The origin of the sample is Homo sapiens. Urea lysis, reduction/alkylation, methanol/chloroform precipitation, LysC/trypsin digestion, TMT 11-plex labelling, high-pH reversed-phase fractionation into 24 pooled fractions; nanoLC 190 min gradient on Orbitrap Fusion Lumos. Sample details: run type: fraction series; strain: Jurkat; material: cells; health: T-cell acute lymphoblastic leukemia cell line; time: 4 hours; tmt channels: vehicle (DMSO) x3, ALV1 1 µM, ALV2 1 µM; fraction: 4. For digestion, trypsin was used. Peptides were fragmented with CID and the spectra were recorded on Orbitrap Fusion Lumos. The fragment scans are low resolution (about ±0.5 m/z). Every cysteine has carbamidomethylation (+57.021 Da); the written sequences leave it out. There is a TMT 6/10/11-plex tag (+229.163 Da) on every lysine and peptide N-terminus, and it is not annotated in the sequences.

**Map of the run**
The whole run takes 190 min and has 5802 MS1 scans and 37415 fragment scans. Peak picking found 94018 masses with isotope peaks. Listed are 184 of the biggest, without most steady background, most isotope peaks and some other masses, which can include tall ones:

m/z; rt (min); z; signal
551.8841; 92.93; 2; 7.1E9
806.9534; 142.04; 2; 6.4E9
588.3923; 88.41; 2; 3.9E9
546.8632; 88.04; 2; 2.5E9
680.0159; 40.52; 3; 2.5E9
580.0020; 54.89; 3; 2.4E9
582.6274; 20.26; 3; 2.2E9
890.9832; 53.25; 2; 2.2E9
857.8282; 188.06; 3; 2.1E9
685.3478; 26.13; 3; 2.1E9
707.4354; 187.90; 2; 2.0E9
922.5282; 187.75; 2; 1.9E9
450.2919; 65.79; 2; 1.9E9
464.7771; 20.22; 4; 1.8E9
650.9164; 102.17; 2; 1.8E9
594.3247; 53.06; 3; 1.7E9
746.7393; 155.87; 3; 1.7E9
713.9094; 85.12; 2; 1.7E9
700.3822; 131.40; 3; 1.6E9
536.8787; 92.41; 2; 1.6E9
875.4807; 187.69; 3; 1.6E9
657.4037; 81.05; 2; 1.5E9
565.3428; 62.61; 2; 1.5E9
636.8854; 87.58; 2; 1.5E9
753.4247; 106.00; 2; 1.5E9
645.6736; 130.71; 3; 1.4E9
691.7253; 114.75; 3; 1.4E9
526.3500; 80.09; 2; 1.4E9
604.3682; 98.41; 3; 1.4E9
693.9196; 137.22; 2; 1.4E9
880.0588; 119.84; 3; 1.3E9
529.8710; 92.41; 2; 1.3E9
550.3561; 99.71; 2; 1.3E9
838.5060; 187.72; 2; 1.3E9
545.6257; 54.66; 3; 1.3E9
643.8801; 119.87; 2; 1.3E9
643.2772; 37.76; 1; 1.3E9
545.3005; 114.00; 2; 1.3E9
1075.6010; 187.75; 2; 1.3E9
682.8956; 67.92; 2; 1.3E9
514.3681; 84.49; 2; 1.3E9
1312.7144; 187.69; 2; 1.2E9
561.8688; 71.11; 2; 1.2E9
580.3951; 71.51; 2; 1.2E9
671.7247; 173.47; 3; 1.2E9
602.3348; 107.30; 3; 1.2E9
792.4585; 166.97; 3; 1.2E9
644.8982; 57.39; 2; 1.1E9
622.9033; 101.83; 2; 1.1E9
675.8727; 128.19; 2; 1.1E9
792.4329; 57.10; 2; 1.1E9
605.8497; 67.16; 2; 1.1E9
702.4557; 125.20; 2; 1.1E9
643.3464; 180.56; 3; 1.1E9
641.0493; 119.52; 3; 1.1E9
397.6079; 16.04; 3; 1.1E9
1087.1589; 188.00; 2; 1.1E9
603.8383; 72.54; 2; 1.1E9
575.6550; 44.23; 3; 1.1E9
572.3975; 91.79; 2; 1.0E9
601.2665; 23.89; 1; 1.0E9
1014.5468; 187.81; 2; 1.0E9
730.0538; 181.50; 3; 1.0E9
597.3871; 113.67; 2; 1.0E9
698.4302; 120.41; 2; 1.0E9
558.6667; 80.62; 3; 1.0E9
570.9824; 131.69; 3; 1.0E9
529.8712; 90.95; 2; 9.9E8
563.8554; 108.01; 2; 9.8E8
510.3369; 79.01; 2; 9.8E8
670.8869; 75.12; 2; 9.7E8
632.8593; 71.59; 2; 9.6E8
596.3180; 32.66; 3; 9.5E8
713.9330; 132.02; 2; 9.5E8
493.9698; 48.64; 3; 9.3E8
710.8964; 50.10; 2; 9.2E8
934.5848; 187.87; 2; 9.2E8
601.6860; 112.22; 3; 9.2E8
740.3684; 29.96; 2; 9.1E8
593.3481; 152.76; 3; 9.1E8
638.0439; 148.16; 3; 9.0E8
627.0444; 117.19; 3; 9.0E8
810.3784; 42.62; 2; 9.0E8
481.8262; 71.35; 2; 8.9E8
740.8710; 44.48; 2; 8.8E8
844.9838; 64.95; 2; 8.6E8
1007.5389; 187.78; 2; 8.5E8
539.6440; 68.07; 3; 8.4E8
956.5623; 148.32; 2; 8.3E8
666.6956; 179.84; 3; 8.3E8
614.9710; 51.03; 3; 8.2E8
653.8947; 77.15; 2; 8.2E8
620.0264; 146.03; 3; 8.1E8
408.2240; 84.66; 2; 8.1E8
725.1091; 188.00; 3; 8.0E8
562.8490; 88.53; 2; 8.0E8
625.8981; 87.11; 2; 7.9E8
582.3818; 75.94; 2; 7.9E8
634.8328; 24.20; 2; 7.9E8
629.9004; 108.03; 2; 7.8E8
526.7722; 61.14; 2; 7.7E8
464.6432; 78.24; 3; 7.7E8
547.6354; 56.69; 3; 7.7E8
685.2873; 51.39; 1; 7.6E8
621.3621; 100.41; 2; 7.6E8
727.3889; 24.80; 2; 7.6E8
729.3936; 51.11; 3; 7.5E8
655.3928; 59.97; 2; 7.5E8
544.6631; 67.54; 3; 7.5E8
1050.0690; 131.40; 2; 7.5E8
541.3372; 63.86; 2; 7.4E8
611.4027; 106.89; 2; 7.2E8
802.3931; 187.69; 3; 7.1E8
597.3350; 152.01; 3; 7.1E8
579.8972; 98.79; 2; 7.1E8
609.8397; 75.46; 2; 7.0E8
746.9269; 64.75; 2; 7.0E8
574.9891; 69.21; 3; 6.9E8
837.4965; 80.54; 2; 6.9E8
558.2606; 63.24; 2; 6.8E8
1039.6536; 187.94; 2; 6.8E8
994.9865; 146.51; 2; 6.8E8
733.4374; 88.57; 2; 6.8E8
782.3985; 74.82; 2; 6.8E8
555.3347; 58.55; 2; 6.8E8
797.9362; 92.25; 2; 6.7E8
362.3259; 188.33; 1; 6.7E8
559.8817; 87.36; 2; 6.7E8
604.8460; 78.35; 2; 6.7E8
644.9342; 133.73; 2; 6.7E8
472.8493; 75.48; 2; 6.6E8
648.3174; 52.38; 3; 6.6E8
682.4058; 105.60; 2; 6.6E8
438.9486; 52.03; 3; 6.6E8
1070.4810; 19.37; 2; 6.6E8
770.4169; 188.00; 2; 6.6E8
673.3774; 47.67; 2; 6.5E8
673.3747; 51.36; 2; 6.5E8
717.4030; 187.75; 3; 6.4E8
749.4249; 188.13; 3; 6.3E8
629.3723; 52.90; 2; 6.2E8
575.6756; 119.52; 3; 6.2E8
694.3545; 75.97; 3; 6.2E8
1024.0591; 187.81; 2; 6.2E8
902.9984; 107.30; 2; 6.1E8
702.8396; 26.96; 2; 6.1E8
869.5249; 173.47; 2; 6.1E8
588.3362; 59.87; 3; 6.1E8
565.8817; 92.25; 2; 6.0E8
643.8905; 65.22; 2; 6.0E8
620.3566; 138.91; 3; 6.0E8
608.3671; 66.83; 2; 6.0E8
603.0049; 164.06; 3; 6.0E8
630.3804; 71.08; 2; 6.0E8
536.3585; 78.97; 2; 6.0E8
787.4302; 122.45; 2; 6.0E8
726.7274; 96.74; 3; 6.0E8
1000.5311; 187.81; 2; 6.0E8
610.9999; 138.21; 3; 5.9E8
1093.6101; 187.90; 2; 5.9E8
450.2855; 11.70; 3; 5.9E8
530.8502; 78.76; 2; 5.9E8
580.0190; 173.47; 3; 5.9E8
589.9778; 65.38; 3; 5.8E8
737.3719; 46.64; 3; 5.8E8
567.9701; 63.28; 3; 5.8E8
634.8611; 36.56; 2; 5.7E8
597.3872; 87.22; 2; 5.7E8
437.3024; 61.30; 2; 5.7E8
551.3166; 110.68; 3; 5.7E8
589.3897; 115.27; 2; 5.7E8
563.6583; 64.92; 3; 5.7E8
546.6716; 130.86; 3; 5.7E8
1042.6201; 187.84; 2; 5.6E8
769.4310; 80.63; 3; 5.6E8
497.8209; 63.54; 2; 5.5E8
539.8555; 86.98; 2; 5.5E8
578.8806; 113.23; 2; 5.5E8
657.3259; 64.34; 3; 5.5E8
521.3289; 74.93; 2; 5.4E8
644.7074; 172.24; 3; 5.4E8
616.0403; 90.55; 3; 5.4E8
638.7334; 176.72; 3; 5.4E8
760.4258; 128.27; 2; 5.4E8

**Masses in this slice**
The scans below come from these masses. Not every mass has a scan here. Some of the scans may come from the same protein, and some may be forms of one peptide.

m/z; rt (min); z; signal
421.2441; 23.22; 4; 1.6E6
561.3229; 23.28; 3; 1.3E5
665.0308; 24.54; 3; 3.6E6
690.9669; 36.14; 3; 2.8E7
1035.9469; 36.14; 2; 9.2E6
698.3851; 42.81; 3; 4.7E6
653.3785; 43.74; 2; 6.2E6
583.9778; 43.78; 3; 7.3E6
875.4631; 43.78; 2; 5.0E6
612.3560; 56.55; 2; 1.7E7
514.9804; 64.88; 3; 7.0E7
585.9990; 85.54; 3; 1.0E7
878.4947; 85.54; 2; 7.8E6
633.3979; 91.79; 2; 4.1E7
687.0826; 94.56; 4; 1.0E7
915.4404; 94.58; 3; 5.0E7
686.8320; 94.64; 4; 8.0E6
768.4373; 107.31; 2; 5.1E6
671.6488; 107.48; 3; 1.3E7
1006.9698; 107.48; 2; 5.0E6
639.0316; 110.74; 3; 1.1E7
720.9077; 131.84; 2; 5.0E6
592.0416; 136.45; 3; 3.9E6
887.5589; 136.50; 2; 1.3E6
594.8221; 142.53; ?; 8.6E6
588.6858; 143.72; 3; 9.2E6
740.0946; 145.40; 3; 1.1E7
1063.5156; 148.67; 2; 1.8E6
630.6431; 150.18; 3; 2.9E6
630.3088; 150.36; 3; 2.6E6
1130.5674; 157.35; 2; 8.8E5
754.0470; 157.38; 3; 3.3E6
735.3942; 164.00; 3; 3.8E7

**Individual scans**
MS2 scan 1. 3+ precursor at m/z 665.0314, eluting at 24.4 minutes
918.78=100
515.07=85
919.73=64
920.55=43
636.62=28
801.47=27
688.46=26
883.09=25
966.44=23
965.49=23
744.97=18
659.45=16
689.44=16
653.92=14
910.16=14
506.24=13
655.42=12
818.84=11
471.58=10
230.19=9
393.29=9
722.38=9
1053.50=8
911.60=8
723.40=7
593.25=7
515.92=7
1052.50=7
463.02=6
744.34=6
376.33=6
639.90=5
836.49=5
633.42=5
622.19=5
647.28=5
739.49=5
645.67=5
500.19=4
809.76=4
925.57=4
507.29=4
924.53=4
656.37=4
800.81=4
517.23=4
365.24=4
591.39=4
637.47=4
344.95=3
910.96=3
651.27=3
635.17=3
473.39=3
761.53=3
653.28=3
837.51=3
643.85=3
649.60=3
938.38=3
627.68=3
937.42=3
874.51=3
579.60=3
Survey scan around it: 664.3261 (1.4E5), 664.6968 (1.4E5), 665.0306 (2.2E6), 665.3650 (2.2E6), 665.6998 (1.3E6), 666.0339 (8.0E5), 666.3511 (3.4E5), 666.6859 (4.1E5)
Sequences that fit: {"YISENESPRPSQK": "99%"}
Ions assigned: 365.24: a1; 376.33: y1; 393.29: b1; 471.58: y6++; 506.24: b2; 507.29: b2 isotope; 515.07: y7++; 591.39: y3; 636.62: y9++; 688.46: y4; 722.38: b4; 744.34: y11++; 836.49: b5; 837.51: b5 isotope; 924.53: y6-NH3; 965.49: b6; 1052.50: b7

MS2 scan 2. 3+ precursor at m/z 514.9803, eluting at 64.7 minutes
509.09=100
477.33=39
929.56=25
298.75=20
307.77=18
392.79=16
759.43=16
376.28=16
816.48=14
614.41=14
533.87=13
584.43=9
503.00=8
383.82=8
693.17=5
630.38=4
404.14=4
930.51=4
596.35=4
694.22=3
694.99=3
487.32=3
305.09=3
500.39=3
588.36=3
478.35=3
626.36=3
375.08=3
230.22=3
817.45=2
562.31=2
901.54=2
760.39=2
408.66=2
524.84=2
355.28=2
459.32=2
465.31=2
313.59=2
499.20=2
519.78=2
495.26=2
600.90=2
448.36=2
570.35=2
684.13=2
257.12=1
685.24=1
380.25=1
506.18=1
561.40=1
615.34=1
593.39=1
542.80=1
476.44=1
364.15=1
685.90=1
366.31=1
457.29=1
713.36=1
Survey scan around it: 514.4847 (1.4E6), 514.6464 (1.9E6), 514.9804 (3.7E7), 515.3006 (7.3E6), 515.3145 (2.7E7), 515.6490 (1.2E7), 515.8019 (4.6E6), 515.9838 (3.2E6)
Sequences that fit: {"LSSLEGLHTK": "99%"}
Ions assigned: 307.77: y3++; 376.28: y1; 383.82: y5-H2O++; 392.79: y5++; 477.33: y2; 478.35: y2 isotope; 509.09: parent-H2O+++; 533.87: b8++; 584.43: b9++; 596.35: y3-H2O; 614.41: y3; 615.34: y3 isotope; 630.38: b4; 759.43: b5; 760.39: b5 isotope; 816.48: b6; 817.45: b6 isotope; 929.56: b7; 930.51: b7 isotope

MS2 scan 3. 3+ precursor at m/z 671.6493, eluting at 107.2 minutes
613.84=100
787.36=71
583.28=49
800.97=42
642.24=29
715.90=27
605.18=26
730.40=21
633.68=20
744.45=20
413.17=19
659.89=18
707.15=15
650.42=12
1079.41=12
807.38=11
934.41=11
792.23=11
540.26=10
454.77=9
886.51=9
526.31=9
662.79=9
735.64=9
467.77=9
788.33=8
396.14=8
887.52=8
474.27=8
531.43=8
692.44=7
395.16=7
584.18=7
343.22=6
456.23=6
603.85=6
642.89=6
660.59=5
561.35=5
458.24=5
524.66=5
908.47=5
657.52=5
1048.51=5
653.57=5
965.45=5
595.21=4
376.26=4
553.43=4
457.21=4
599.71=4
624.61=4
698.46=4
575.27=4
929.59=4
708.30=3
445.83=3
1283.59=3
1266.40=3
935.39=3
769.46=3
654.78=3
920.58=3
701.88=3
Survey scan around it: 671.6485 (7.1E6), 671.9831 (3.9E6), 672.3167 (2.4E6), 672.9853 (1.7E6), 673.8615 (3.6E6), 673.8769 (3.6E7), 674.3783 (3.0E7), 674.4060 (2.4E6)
Sequences that fit: {"NNFSDTGNFGFGIQEH": "99%"}
Ions assigned: 395.16: y3-H2O; 396.14: y3-NH3; 413.17: y3; 454.77: b6++; 458.24: b2; 467.77: y8++; 524.66: y9++; 526.31: y4; 540.26: b8++; 553.43: y10++; 583.28: y5; 584.18: y5 isotope; 603.85: y11++; 613.84: b9++; 642.24: b10++; 692.44: b4; 715.90: b11++; 730.40: y6; 744.45: b12++; 787.36: y7; 788.33: y7 isotope; 800.97: b13++; 807.38: b5; 908.47: b6; 929.59: b15++; 934.41: y8; 935.39: y8 isotope; 965.45: b7; 1048.51: y9; 1079.41: b8; 1283.59: b10

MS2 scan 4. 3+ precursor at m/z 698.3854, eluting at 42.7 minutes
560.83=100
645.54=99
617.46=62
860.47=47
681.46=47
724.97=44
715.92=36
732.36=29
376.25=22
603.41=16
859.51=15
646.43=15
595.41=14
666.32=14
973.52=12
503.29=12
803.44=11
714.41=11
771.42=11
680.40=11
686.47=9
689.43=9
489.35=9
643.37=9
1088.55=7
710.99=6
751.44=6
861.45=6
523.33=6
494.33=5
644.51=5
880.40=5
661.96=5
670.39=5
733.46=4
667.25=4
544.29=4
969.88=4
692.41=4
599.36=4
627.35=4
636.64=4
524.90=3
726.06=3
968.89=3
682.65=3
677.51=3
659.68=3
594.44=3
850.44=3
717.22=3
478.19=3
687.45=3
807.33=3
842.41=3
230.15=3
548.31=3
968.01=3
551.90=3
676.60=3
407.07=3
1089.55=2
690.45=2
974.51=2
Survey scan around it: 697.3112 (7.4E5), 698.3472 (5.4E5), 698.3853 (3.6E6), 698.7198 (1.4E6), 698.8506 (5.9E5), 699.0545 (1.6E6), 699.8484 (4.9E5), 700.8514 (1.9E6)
Sequences that fit: {"GVSAVAGPHDIGASPGDK": "99%"}
Ions assigned: 376.25: y1; 503.29: b9++; 544.29: b4; 548.31: y3; 560.83: b10++; 617.46: b11++; 627.35: y4-H2O; 643.37: b5; 645.54: y4 or b12++; 661.96: y11++; 681.46: b13++; 686.47: a6; 714.41: b6; 715.92: b14-H2O++; 724.97: b14++; 732.36: y5; 733.46: y5 isotope; 771.42: b7; 803.44: y6; 842.41: y7-H2O; 859.51: b17++; 860.47: y7; 861.45: y7 isotope; 973.52: y8; 974.51: y8 isotope; 1088.55: y9; 1089.55: y9 isotope

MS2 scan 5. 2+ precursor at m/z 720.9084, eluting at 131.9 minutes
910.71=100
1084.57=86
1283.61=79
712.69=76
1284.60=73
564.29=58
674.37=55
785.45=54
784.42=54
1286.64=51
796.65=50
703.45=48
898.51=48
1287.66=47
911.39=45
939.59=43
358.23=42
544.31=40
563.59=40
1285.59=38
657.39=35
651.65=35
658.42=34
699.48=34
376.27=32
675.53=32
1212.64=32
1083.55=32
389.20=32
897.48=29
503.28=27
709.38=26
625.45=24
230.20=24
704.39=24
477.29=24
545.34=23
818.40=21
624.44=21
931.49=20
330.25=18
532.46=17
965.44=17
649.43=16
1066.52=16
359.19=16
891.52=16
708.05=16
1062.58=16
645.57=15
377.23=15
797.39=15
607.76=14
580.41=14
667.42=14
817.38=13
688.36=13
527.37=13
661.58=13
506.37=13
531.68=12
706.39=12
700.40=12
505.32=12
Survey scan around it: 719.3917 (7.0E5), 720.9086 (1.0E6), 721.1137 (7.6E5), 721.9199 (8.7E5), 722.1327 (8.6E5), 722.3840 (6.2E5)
Sequences that fit: {"QWLCFTK": "99%"}
Ions assigned: 330.25: a1; 358.23: b1; 376.27: y1; 477.29: y2; 527.37: b2-NH3; 544.31: b2; 624.44: y3; 657.39: b3; 784.42: y4; 817.38: b4; 897.48: y5; 1066.52: y6-NH3; 1083.55: y6

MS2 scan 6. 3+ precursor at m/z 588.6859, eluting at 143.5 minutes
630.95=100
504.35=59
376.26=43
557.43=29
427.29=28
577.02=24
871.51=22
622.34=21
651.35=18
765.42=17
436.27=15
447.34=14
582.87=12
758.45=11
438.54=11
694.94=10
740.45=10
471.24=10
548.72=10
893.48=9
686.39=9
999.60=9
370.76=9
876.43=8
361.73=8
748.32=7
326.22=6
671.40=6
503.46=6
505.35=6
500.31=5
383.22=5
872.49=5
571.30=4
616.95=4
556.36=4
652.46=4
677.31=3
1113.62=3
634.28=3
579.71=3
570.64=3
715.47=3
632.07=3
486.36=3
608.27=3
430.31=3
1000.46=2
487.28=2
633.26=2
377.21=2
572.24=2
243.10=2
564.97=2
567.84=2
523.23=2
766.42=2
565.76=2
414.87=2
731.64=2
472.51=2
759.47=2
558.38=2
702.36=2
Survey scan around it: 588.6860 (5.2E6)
Sequences that fit: {"GALLSSIQNFQK": "99%"}
Ions assigned: 326.22: y3++; 370.76: b6-H2O++; 376.26: y1; 377.21: y1 isotope; 383.22: y4++; 427.29: b7-H2O++; 436.27: b7++; 447.34: y5++; 471.24: b3; 486.36: y2-H2O; 500.31: b8++; 504.35: y2; 505.35: y2 isotope; 556.36: a4; 557.43: b9++; 582.87: parent-H2O+++; 622.34: b10-H2O++ or b10-NH3++; 630.95: b10++; 651.35: y3; 652.46: y3 isotope; 671.40: b5; 694.94: b11++ or y10-H2O++; 740.45: b6-H2O; 758.45: b6; 759.47: b6 isotope; 765.42: y4; 766.42: y4 isotope; 871.51: b7; 872.49: b7 isotope; 876.43: y5-NH3; 893.48: y5; 999.60: b8; 1000.46: b8 isotope; 1113.62: b9

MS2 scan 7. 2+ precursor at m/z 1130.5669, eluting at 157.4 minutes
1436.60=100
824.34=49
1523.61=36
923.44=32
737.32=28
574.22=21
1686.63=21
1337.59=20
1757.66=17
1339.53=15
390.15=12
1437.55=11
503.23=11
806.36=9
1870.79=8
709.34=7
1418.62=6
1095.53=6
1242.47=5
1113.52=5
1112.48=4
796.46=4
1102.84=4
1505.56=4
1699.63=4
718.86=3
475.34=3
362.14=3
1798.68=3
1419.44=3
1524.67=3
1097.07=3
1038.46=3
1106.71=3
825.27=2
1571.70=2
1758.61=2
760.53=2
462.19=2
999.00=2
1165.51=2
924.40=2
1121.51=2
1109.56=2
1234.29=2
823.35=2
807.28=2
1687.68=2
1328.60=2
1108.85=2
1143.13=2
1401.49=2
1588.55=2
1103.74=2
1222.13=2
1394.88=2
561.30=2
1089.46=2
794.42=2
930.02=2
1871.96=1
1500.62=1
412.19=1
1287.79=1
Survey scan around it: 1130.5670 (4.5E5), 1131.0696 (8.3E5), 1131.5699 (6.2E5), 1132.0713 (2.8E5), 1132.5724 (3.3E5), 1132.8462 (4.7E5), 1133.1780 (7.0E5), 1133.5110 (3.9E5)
Sequences that fit: {"CIAYSPPFGDYAQVSSLR": "99%"}
Ions assigned: 362.14: a1; 390.15: b1; 462.19: y4; 475.34: a2; 503.23: b2; 561.30: y5; 574.22: b3; 709.34: a4; 718.86: y13++; 737.32: b4; 796.46: a5; 806.36: b5-H2O; 807.28: b5-H2O isotope; 824.34: b5; 825.27: b5 isotope; 923.44: y8; 924.40: y8 isotope; 1038.46: y9; 1095.53: y10; 1165.51: b8; 1242.47: y11; 1337.59: b10; 1339.53: y12; 1418.62: y13-H2O; 1419.44: y13-H2O isotope; 1436.60: y13; 1437.55: y13 isotope; 1500.62: b11; 1505.56: y14-H2O; 1523.61: y14; 1524.67: y14 isotope; 1571.70: b12; 1686.63: y15; 1687.68: y15 isotope; 1699.63: b13; 1757.66: y16; 1758.61: y16 isotope; 1798.68: b14; 1870.79: y17; 1871.96: y17 isotope

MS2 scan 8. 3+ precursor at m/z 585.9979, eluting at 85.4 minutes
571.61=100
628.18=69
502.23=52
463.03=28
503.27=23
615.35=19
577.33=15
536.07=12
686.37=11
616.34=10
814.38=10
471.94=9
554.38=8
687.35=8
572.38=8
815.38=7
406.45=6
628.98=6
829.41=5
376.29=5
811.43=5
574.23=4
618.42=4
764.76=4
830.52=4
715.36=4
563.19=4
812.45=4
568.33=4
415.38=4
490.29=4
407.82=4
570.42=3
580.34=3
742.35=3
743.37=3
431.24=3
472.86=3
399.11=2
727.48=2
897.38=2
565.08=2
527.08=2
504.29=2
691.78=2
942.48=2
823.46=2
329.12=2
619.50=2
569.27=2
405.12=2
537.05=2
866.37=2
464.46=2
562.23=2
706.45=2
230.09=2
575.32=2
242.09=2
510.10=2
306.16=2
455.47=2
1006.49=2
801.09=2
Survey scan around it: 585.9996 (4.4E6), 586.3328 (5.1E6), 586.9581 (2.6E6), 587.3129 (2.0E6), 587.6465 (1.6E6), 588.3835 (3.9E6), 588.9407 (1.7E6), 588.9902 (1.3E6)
Sequences that fit: {"QLEAASLQAIPTER": "99%"}
Ions assigned: 407.82: y7++; 463.03: b7-H2O++; 471.94: b7++; 502.23: y4; 503.27: y4 isotope; 536.07: b8++; 571.61: b9++; 615.35: y5; 628.18: b10++; 686.37: y6; 742.35: b5; 811.43: b6-H2O; 814.38: y7; 829.41: b6; 942.48: b7

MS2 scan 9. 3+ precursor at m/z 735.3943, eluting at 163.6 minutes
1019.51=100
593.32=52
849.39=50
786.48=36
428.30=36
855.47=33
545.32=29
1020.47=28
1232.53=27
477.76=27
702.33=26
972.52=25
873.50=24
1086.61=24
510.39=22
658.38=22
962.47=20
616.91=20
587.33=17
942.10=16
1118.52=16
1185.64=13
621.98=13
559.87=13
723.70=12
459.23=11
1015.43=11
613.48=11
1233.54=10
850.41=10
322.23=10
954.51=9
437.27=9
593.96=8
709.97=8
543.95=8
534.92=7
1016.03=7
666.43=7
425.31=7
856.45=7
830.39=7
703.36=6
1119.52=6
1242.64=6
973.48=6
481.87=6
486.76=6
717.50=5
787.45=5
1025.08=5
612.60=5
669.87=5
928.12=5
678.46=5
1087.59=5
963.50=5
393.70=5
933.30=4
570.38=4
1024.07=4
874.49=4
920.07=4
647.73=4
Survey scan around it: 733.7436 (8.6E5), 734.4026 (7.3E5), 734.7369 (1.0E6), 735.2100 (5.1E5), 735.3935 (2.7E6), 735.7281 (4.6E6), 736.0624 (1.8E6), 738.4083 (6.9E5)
Sequences that fit: {"LSDLQSVNVGLFDQHFR": "99%"}
Ions assigned: 322.23: y2; 425.31: y6++; 437.27: b6++; 459.23: y3; 481.87: y7++; 510.39: y8++; 534.92: b8-H2O++; 543.95: b8++; 545.32: b3; 559.87: y9++; 587.33: y4; 593.32: b9++; 616.91: y10++; 621.98: b10++; 658.38: b4; 666.43: y11++; 678.46: b11++; 702.33: y5; 703.36: y5 isotope; 709.97: y12++; 786.48: b5; 787.45: b5 isotope; 830.39: y14++; 849.39: y6; 850.41: y6 isotope; 855.47: b6-H2O; 873.50: b6; 874.49: b6 isotope; 942.10: b15++; 954.51: b7-H2O; 962.47: y7; 963.50: y7 isotope; 972.52: b7; 973.48: b7 isotope; 1015.43: b16++; 1019.51: y8; 1020.47: y8 isotope; 1086.61: b8; 1087.59: b8 isotope; 1118.52: y9; 1119.52: y9 isotope; 1185.64: b9; 1232.53: y10; 1233.54: y10 isotope; 1242.64: b10

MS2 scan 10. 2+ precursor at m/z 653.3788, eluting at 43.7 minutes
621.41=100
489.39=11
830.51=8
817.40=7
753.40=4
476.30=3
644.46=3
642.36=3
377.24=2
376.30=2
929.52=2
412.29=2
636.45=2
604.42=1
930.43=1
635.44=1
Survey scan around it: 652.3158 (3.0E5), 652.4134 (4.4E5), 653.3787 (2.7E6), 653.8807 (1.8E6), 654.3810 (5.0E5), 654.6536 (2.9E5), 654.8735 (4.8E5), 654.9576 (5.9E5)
Sequences that fit: {"M[Oxidation]VPEDIK": "90%"}
Ions assigned: 376.30: y1; 377.24: b1; 476.30: b2; 489.39: y2; 604.42: y3; 644.46: parent-H2O++; 817.40: b5; 830.51: y5

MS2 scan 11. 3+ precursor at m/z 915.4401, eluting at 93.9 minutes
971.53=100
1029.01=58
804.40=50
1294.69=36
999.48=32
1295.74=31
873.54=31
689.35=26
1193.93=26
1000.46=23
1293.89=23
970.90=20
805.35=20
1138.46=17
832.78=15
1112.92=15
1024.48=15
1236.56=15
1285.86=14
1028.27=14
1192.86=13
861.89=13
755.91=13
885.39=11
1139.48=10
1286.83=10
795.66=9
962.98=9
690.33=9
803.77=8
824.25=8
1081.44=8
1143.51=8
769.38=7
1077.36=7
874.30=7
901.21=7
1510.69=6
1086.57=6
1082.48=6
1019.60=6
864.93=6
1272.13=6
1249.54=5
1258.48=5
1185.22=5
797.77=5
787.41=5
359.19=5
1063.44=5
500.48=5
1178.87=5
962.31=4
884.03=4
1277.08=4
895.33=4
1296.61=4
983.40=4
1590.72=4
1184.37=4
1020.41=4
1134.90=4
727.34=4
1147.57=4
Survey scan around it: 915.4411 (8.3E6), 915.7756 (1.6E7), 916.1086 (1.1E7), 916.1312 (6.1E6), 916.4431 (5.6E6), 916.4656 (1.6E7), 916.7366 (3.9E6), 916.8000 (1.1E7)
Sequences that fit: {"ETNDDNYGPGPSLRPPNVACWR": "99%"}
Ions assigned: 359.19: b1; 500.48: y8++; 689.35: b4; 690.33: b4 isotope; 727.34: y12++; 803.77: y14++; 804.40: b5; 805.35: y6; 832.78: y15++; 873.54: b14++; 885.39: y7-NH3; 970.90: y17++ or b16++; 999.48: y8; 1000.46: y8 isotope; 1063.44: b7-H2O; 1081.44: b7; 1082.48: b7 isotope; 1112.92: b19++; 1138.46: b8; 1139.48: b8 isotope; 1143.51: y20++; 1192.86: b20++; 1193.93: y21++; 1285.86: b21++

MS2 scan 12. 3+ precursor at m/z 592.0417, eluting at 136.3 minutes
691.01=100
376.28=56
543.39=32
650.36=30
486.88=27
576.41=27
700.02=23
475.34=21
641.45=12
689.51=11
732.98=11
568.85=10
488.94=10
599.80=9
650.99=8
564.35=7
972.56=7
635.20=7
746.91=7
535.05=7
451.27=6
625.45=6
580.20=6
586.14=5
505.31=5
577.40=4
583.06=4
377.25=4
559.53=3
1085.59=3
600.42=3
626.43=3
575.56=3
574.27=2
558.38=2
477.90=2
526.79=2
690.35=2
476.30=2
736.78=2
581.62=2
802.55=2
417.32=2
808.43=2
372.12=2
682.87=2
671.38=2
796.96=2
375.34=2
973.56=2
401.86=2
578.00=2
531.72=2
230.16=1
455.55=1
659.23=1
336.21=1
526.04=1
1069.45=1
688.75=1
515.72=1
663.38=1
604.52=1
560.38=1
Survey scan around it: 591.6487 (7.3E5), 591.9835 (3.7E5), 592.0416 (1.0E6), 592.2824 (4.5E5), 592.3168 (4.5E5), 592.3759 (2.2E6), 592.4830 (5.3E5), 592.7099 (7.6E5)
Sequences that fit: {"TVLTQEAIITVK": "99%"}
Ions assigned: 376.28: y1; 377.25: y1 isotope; 451.27: b6++; 475.34: y2; 476.30: y2 isotope; 477.90: b7-H2O++; 486.88: b7++; 543.39: b3 or b8++; 558.38: y3-H2O; 576.41: y3; 577.40: y3 isotope; 599.80: b9++; 641.45: b10-H2O++; 650.36: b10++; 689.51: y4; 690.35: y4 isotope; 691.01: b11-H2O++; 700.02: b11++; 972.56: b7; 973.56: b7 isotope; 1085.59: b8

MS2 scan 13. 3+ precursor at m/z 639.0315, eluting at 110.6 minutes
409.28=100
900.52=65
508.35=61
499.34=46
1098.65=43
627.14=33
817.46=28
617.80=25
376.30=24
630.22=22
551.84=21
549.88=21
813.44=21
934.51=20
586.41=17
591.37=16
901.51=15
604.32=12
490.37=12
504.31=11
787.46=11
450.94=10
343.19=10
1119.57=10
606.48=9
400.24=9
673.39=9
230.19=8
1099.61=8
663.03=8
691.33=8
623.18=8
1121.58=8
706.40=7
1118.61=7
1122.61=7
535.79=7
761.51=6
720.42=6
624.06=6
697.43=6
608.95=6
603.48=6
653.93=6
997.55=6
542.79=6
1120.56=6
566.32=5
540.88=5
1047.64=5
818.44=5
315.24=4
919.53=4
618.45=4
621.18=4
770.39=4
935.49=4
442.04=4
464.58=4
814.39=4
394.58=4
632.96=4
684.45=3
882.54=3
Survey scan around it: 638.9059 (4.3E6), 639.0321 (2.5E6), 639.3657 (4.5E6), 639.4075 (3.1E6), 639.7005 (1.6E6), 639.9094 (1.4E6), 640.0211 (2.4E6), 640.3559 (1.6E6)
Sequences that fit: {"LIDLESPTPESQK": "99%"}
Ions assigned: 315.24: a1; 343.19: b1; 376.30: y1; 409.28: y5++; 450.94: b6++ or y6-H2O++; 490.37: b7-H2O++; 499.34: b7++; 504.31: y2; 508.35: y7++; 540.88: b8-H2O++; 549.88: b8++; 551.84: y8++; 591.37: y3; 653.93: b10-H2O++; 663.03: b10++; 684.45: b4; 697.43: b11-H2O++; 706.40: b11++; 720.42: y4; 761.51: b12-H2O++; 770.39: b12++; 813.44: b5; 814.39: b5 isotope; 817.46: y5; 818.44: y5 isotope; 882.54: b6-H2O; 900.52: b6; 901.51: b6 isotope; 997.55: b7; 1098.65: b8; 1099.61: b8 isotope

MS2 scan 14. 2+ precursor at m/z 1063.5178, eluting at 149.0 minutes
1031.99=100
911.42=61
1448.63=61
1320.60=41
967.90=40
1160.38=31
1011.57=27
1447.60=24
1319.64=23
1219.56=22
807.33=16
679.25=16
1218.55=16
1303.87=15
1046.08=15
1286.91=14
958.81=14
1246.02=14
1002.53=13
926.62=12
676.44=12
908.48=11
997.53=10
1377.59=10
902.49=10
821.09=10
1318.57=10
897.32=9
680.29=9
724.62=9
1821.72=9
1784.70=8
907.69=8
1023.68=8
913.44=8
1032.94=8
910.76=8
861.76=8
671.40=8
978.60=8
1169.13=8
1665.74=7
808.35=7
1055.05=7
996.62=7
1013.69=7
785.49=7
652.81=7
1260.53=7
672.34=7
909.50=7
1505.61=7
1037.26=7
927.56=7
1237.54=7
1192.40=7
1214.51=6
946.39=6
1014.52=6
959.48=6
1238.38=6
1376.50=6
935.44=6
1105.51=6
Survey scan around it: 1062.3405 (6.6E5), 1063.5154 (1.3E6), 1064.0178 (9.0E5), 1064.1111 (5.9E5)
Sequences that fit: {"LSLQNCCLTGAGCGVLSS": "90%"}
Ions assigned: 671.40: b4; 679.25: y7; 785.49: b5; 807.33: y9; 808.35: y9 isotope; 908.48: y10; 909.50: y10 isotope; 1105.51: b7; 1218.55: b8; 1319.64: b9; 1376.50: b10; 1447.60: b11

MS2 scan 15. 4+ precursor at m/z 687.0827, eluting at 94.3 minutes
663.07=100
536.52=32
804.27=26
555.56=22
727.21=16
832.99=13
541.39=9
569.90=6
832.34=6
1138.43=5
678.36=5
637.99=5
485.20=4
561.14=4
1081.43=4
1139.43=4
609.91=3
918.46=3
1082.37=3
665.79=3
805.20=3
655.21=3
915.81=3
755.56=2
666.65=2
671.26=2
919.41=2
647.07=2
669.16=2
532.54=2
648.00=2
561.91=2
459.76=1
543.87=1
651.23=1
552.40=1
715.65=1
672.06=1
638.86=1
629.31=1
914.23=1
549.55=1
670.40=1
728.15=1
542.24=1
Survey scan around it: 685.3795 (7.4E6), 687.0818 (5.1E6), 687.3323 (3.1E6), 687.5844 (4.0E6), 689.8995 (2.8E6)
Sequences that fit: {"ETNDDNYGPGPSLRPPNVACWR isolated at M+1": "90%"}
Ions assigned: 536.52: y14+++; 541.39: b7++; 555.56: y15+++; 678.36: y11++; 727.21: y12++; 755.56: y13++; 804.27: b5; 832.34: y15++; 918.46: b6; 919.41: b6 isotope; 1081.43: b7; 1082.37: b7 isotope; 1138.43: b8; 1139.43: b8 isotope

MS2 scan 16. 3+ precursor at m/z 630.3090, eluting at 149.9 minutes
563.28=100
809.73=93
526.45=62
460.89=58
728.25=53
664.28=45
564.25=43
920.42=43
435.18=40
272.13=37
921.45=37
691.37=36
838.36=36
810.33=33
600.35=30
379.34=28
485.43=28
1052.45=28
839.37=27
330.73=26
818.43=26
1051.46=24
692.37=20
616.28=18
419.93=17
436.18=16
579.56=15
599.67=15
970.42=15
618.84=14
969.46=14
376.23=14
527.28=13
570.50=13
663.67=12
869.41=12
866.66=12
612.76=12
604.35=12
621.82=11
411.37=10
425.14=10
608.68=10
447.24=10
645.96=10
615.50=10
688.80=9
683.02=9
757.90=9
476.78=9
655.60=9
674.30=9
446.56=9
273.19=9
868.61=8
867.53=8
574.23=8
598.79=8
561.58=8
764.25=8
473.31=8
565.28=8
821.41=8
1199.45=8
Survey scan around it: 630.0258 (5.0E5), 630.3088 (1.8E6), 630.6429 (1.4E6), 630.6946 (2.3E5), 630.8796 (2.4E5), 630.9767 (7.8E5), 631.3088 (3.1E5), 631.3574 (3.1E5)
Sequences that fit: {"AMMPPYMFQQYPR": "99%"}
Ions assigned: 272.13: y2; 419.93: y6++; 435.18: y3; 436.18: y3 isotope; 460.89: b6++; 485.43: y7++; 526.45: b7++; 563.28: y4 or b3; 599.67: b8++; 615.50: y9++; 663.67: y10++ or b9++; 674.30: y5-NH3; 691.37: y5; 692.37: y5 isotope; 728.25: b10++; 809.73: b11++; 821.41: y6-NH3; 838.36: y6; 920.42: b6; 969.46: y7; 1051.46: b7

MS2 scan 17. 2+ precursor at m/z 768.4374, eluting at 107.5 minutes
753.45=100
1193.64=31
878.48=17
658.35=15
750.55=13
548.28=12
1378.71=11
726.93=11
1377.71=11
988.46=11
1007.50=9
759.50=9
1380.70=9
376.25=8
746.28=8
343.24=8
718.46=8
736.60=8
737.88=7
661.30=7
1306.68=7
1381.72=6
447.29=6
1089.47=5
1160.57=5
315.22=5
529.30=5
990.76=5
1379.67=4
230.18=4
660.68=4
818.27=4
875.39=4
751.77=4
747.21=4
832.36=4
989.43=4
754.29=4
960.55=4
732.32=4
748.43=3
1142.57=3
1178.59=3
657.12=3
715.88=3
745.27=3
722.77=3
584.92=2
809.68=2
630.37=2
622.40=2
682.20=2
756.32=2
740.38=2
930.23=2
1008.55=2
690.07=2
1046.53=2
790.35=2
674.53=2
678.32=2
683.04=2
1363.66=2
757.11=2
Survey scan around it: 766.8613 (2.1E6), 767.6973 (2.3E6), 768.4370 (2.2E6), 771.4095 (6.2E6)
Sequences that fit: {"IWECGITAK": "99%"}
Ions assigned: 315.22: a1; 343.24: b1; 376.25: y1; 447.29: y2; 529.30: b2; 548.28: y3; 630.37: a3; 658.35: b3; 661.30: y4; 718.46: y5; 759.50: parent-H2O++; 818.27: b4; 875.39: b5; 878.48: y6; 960.55: a6; 988.46: b6; 1007.50: y7; 1008.55: y7 isotope; 1089.47: b7; 1142.57: b8-H2O; 1160.57: b8; 1193.64: y8

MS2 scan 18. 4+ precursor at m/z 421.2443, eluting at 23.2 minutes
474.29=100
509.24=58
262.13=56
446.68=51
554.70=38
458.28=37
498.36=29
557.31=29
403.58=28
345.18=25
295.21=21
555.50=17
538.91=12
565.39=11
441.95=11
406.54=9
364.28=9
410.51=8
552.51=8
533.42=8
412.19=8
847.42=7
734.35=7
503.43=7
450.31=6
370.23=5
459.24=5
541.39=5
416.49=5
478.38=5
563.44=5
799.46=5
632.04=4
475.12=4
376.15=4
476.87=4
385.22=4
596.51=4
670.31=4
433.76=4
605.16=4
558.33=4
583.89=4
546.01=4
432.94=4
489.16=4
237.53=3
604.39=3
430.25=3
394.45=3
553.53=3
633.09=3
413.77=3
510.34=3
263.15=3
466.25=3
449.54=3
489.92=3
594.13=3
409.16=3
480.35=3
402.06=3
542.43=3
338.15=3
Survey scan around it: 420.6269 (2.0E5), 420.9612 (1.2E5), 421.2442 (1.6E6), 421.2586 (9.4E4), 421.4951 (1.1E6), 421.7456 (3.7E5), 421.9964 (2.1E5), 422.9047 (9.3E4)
Sequences that fit: {"DLVIERPRPDSR": "99%"}
Ions assigned: 262.13: y2; 295.21: y7+++; 345.18: b1; 364.28: y6++; 430.25: a2; 446.68: y11+++; 458.28: b2; 459.24: b2 isotope; 474.29: y4; 475.12: y4 isotope; 557.31: b3; 558.33: b3 isotope; 799.46: b5

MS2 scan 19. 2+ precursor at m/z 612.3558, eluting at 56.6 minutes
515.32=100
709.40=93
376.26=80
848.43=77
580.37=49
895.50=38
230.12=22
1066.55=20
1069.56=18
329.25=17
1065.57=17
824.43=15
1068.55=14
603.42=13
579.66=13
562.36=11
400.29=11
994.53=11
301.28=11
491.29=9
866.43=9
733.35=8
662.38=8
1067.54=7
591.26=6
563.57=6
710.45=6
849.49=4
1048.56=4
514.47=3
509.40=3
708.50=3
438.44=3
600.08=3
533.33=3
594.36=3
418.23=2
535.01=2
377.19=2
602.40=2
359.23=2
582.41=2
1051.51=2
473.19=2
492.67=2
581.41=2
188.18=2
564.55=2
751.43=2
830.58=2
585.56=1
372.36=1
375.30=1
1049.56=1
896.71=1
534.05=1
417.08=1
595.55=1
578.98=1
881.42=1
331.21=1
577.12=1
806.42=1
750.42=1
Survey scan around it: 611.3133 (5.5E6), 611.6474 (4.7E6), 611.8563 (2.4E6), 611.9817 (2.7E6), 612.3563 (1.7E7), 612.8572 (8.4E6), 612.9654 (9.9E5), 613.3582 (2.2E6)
Sequences that fit: {"VADFADK": "99%"}
Ions assigned: 301.28: a1; 329.25: b1; 376.26: y1; 377.19: y1 isotope; 400.29: b2; 491.29: y2; 515.32: b3; 562.36: y3; 603.42: parent-H2O++; 662.38: b4; 709.40: y4; 710.45: y4 isotope; 733.35: b5; 824.43: y5; 848.43: b6; 849.49: b6 isotope; 895.50: y6

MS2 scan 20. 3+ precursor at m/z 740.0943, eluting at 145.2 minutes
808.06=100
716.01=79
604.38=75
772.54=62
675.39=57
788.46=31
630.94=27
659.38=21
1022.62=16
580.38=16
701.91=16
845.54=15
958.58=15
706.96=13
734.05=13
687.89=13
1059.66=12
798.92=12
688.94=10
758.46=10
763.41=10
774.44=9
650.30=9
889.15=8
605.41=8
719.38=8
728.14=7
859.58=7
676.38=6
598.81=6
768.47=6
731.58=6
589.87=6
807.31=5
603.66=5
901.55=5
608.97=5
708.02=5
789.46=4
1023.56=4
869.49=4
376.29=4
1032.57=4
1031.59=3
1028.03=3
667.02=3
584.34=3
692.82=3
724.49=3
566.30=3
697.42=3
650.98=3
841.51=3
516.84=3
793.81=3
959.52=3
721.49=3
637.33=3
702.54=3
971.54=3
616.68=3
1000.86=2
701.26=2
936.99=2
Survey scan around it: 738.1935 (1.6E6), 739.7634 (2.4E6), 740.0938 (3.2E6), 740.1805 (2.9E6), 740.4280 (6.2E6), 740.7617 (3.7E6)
Sequences that fit: {"SLSALSAYHTGLIAPMK": "99%"}
Ions assigned: 376.29: y1; 580.38: b9++; 604.38: y3; 605.41: y3 isotope; 630.94: b10++; 650.30: b11-H2O++; 659.38: b11++; 675.39: y4; 676.38: y4 isotope; 706.96: b12-H2O++ or y11-H2O++; 716.01: y11++ or b12++; 734.05: parent-H2O+++; 763.41: b13-H2O++; 772.54: b13++; 788.46: y5 or b6; 798.92: b14-H2O++; 808.06: b14++; 841.51: b7-H2O; 859.58: b7; 901.55: y6; 958.58: y7; 959.52: y7 isotope; 1022.62: b8; 1023.56: b8 isotope; 1059.66: y8

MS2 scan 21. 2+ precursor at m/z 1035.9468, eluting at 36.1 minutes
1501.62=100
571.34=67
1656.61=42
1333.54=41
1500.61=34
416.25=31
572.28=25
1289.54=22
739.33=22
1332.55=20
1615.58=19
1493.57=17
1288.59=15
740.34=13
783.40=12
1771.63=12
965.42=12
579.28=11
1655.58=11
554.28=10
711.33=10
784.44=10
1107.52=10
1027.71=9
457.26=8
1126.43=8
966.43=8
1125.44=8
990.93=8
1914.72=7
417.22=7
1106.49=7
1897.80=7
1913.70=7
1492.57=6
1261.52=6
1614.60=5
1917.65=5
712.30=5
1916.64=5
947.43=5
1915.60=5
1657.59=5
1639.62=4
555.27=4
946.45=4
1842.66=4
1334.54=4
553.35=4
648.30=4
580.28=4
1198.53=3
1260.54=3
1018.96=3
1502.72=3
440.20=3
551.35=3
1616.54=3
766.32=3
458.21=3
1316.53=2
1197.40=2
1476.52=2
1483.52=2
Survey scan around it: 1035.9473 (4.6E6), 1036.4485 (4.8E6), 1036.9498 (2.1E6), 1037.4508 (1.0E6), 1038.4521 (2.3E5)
Sequences that fit: {"ADYCPECYPDNPANR": "99%"}
Ions assigned: 416.25: b2; 417.22: b2 isotope; 440.20: y4-NH3; 457.26: y4; 458.21: y4 isotope; 551.35: a3; 553.35: y5-H2O; 571.34: y5; 572.28: y5 isotope; 579.28: b3; 580.28: b3 isotope; 711.33: a4; 739.33: b4; 740.34: b4 isotope; 766.32: y7-NH3; 783.40: y7; 946.45: y8; 947.43: b6-H2O; 965.42: b6; 966.43: b6 isotope; 1027.71: parent-NH3++; 1106.49: y9; 1107.52: b7-H2O; 1125.44: b7; 1260.54: a8; 1288.59: b8; 1332.55: y11; 1492.57: y12; 1500.61: b10; 1614.60: b11; 1655.58: y13

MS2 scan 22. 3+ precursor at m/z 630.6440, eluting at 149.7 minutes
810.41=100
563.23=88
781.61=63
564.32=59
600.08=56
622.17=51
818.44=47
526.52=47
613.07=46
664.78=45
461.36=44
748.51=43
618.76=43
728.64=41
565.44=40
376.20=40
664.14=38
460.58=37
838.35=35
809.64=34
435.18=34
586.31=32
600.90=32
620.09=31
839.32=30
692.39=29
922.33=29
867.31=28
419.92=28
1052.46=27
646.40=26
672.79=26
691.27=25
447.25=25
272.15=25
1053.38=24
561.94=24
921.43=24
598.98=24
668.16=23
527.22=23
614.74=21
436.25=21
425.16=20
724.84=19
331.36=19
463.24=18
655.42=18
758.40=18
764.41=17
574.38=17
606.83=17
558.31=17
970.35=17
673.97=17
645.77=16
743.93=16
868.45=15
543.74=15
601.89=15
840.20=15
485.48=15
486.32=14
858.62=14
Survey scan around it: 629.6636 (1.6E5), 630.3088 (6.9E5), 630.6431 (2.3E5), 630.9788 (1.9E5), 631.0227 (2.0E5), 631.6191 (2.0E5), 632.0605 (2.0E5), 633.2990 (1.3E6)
Sequences that fit: {"AMMPPYMFQQYPR isolated at M+1": "60%", "none of these": "40%"}
Ions assigned: 272.15: y2; 419.92: y6++; 435.18: y3; 460.58: b6++; 485.48: y7++; 526.52: b7++; 563.23: y4 or b3; 600.08: b8++; 664.14: y10++ or b9++; 691.27: y5; 809.64: b11++; 838.35: y6

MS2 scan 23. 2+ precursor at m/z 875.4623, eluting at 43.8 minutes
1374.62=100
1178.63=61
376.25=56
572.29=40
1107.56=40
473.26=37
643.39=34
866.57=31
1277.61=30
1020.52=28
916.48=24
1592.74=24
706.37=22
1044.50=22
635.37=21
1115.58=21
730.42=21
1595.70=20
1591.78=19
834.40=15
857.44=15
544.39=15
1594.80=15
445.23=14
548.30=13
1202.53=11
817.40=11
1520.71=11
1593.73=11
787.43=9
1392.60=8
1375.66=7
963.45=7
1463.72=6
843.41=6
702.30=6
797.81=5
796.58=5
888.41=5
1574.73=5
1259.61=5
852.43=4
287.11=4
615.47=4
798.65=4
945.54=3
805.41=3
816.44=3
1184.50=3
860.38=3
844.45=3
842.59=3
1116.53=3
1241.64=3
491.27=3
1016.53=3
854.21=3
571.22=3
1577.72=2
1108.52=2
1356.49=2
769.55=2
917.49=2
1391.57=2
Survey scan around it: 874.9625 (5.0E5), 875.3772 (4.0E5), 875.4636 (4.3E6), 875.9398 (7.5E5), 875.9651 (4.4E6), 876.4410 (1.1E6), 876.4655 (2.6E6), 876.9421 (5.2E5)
Sequences that fit: {"GWVASGEQASGDK": "99%"}
Ions assigned: 287.11: b1; 376.25: y1; 445.23: a2; 473.26: b2; 491.27: y2; 544.39: a3; 548.30: y3; 572.29: b3; 615.47: a4; 635.37: y4; 643.39: b4; 706.37: y5; 730.42: b5; 769.55: b6-H2O; 787.43: b6; 816.44: y6-H2O; 817.40: y6-NH3; 834.40: y6; 866.57: parent-H2O++; 888.41: a7; 916.48: b7; 917.49: b7 isotope; 945.54: y7-H2O; 963.45: y7; 1016.53: a8; 1020.52: y8; 1044.50: b8; 1107.56: y9; 1108.52: y9 isotope; 1115.58: b9; 1116.53: b9 isotope; 1178.63: y10; 1184.50: b10-H2O; 1202.53: b10; 1241.64: b11-H2O; 1277.61: y11; 1356.49: b12-H2O; 1374.62: b12; 1375.66: b12 isotope; 1463.72: y12

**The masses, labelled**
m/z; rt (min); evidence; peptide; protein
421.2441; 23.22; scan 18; DLVIERPRPDSR; PRRC2C
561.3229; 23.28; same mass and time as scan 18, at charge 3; DLVIERPRPDSR; PRRC2C
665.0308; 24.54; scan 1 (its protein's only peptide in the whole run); YISENESPRPSQK; USP1 (rests on one peptide)
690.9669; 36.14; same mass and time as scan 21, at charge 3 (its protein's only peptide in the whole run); ADYCPECYPDNPANR; TOR1AIP2 (rests on one peptide)
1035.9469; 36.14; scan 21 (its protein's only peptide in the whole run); ADYCPECYPDNPANR; TOR1AIP2 (rests on one peptide)
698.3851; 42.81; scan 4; GVSAVAGPHDIGASPGDK; DIS3L2
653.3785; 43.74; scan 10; M[Oxidation]VPEDIK; -
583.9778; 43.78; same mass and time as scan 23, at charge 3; GWVASGEQASGDK; AKNA
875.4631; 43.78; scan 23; GWVASGEQASGDK; AKNA
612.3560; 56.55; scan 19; VADFADK; ATP5PB
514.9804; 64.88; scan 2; LSSLEGLHTK; NISCH
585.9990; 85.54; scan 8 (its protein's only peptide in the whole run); QLEAASLQAIPTER; SMYD4 (rests on one peptide)
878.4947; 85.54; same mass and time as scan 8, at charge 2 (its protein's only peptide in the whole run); QLEAASLQAIPTER; SMYD4 (rests on one peptide)
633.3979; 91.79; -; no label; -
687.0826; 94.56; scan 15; ETNDDNYGPGPSLRPPNVACWR isolated at M+1; PRRC2C
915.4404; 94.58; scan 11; ETNDDNYGPGPSLRPPNVACWR; PRRC2C
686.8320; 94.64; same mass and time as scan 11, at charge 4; ETNDDNYGPGPSLRPPNVACWR; PRRC2C
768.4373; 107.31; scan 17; IWECGITAK; RNH1
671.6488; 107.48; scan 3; NNFSDTGNFGFGIQEH; RPL11
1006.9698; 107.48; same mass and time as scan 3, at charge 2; NNFSDTGNFGFGIQEH; RPL11
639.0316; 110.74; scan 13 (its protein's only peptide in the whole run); LIDLESPTPESQK; SIPA1L1 (rests on one peptide)
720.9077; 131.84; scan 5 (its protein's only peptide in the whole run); QWLCFTK; ERVH48-1 (rests on one peptide)
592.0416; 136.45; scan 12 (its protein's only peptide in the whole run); TVLTQEAIITVK; PRELID3A (or a close relative) (rests on one peptide)
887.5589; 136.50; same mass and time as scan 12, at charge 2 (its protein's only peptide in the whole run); TVLTQEAIITVK; PRELID3A (or a close relative) (rests on one peptide)
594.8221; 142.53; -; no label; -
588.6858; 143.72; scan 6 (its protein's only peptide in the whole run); GALLSSIQNFQK; PXK (rests on one peptide)
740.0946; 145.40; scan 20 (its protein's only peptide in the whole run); SLSALSAYHTGLIAPMK; WDR59 (rests on one peptide)
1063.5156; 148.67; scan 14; LSLQNCCLTGAGCGVLSS; RNH1
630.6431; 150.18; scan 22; AMMPPYMFQQYPR isolated at M+1 (uncertain); PRRC2C, if the peptide is right
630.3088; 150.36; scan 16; AMMPPYMFQQYPR; PRRC2C
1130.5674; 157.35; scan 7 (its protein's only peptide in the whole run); CIAYSPPFGDYAQVSSLR; RAVER2 (rests on one peptide)
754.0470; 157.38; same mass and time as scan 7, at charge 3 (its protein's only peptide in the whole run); CIAYSPPFGDYAQVSSLR; RAVER2 (rests on one peptide)
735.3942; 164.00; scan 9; LSDLQSVNVGLFDQHFR; NISCH

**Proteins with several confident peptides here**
- Scans 2 and 9: 2 peptides of Nischarin (NISCH, Q9Y2I1). These scans cover residues 344-353 and 1229-1245 of its 1504 residues.
- Scans 11, 15, 16 and 18: 3 peptides of Protein PRRC2C (PRRC2C, Q9Y520). These scans cover residues 158-179, 243-255 and 1145-1156 of its 2896 residues. Scan 22 may belong here too.
- Scans 14 and 17: 2 peptides of Ribonuclease inhibitor (RNH1, P13489). These scans cover residues 90-107 and 263-271 of its 461 residues.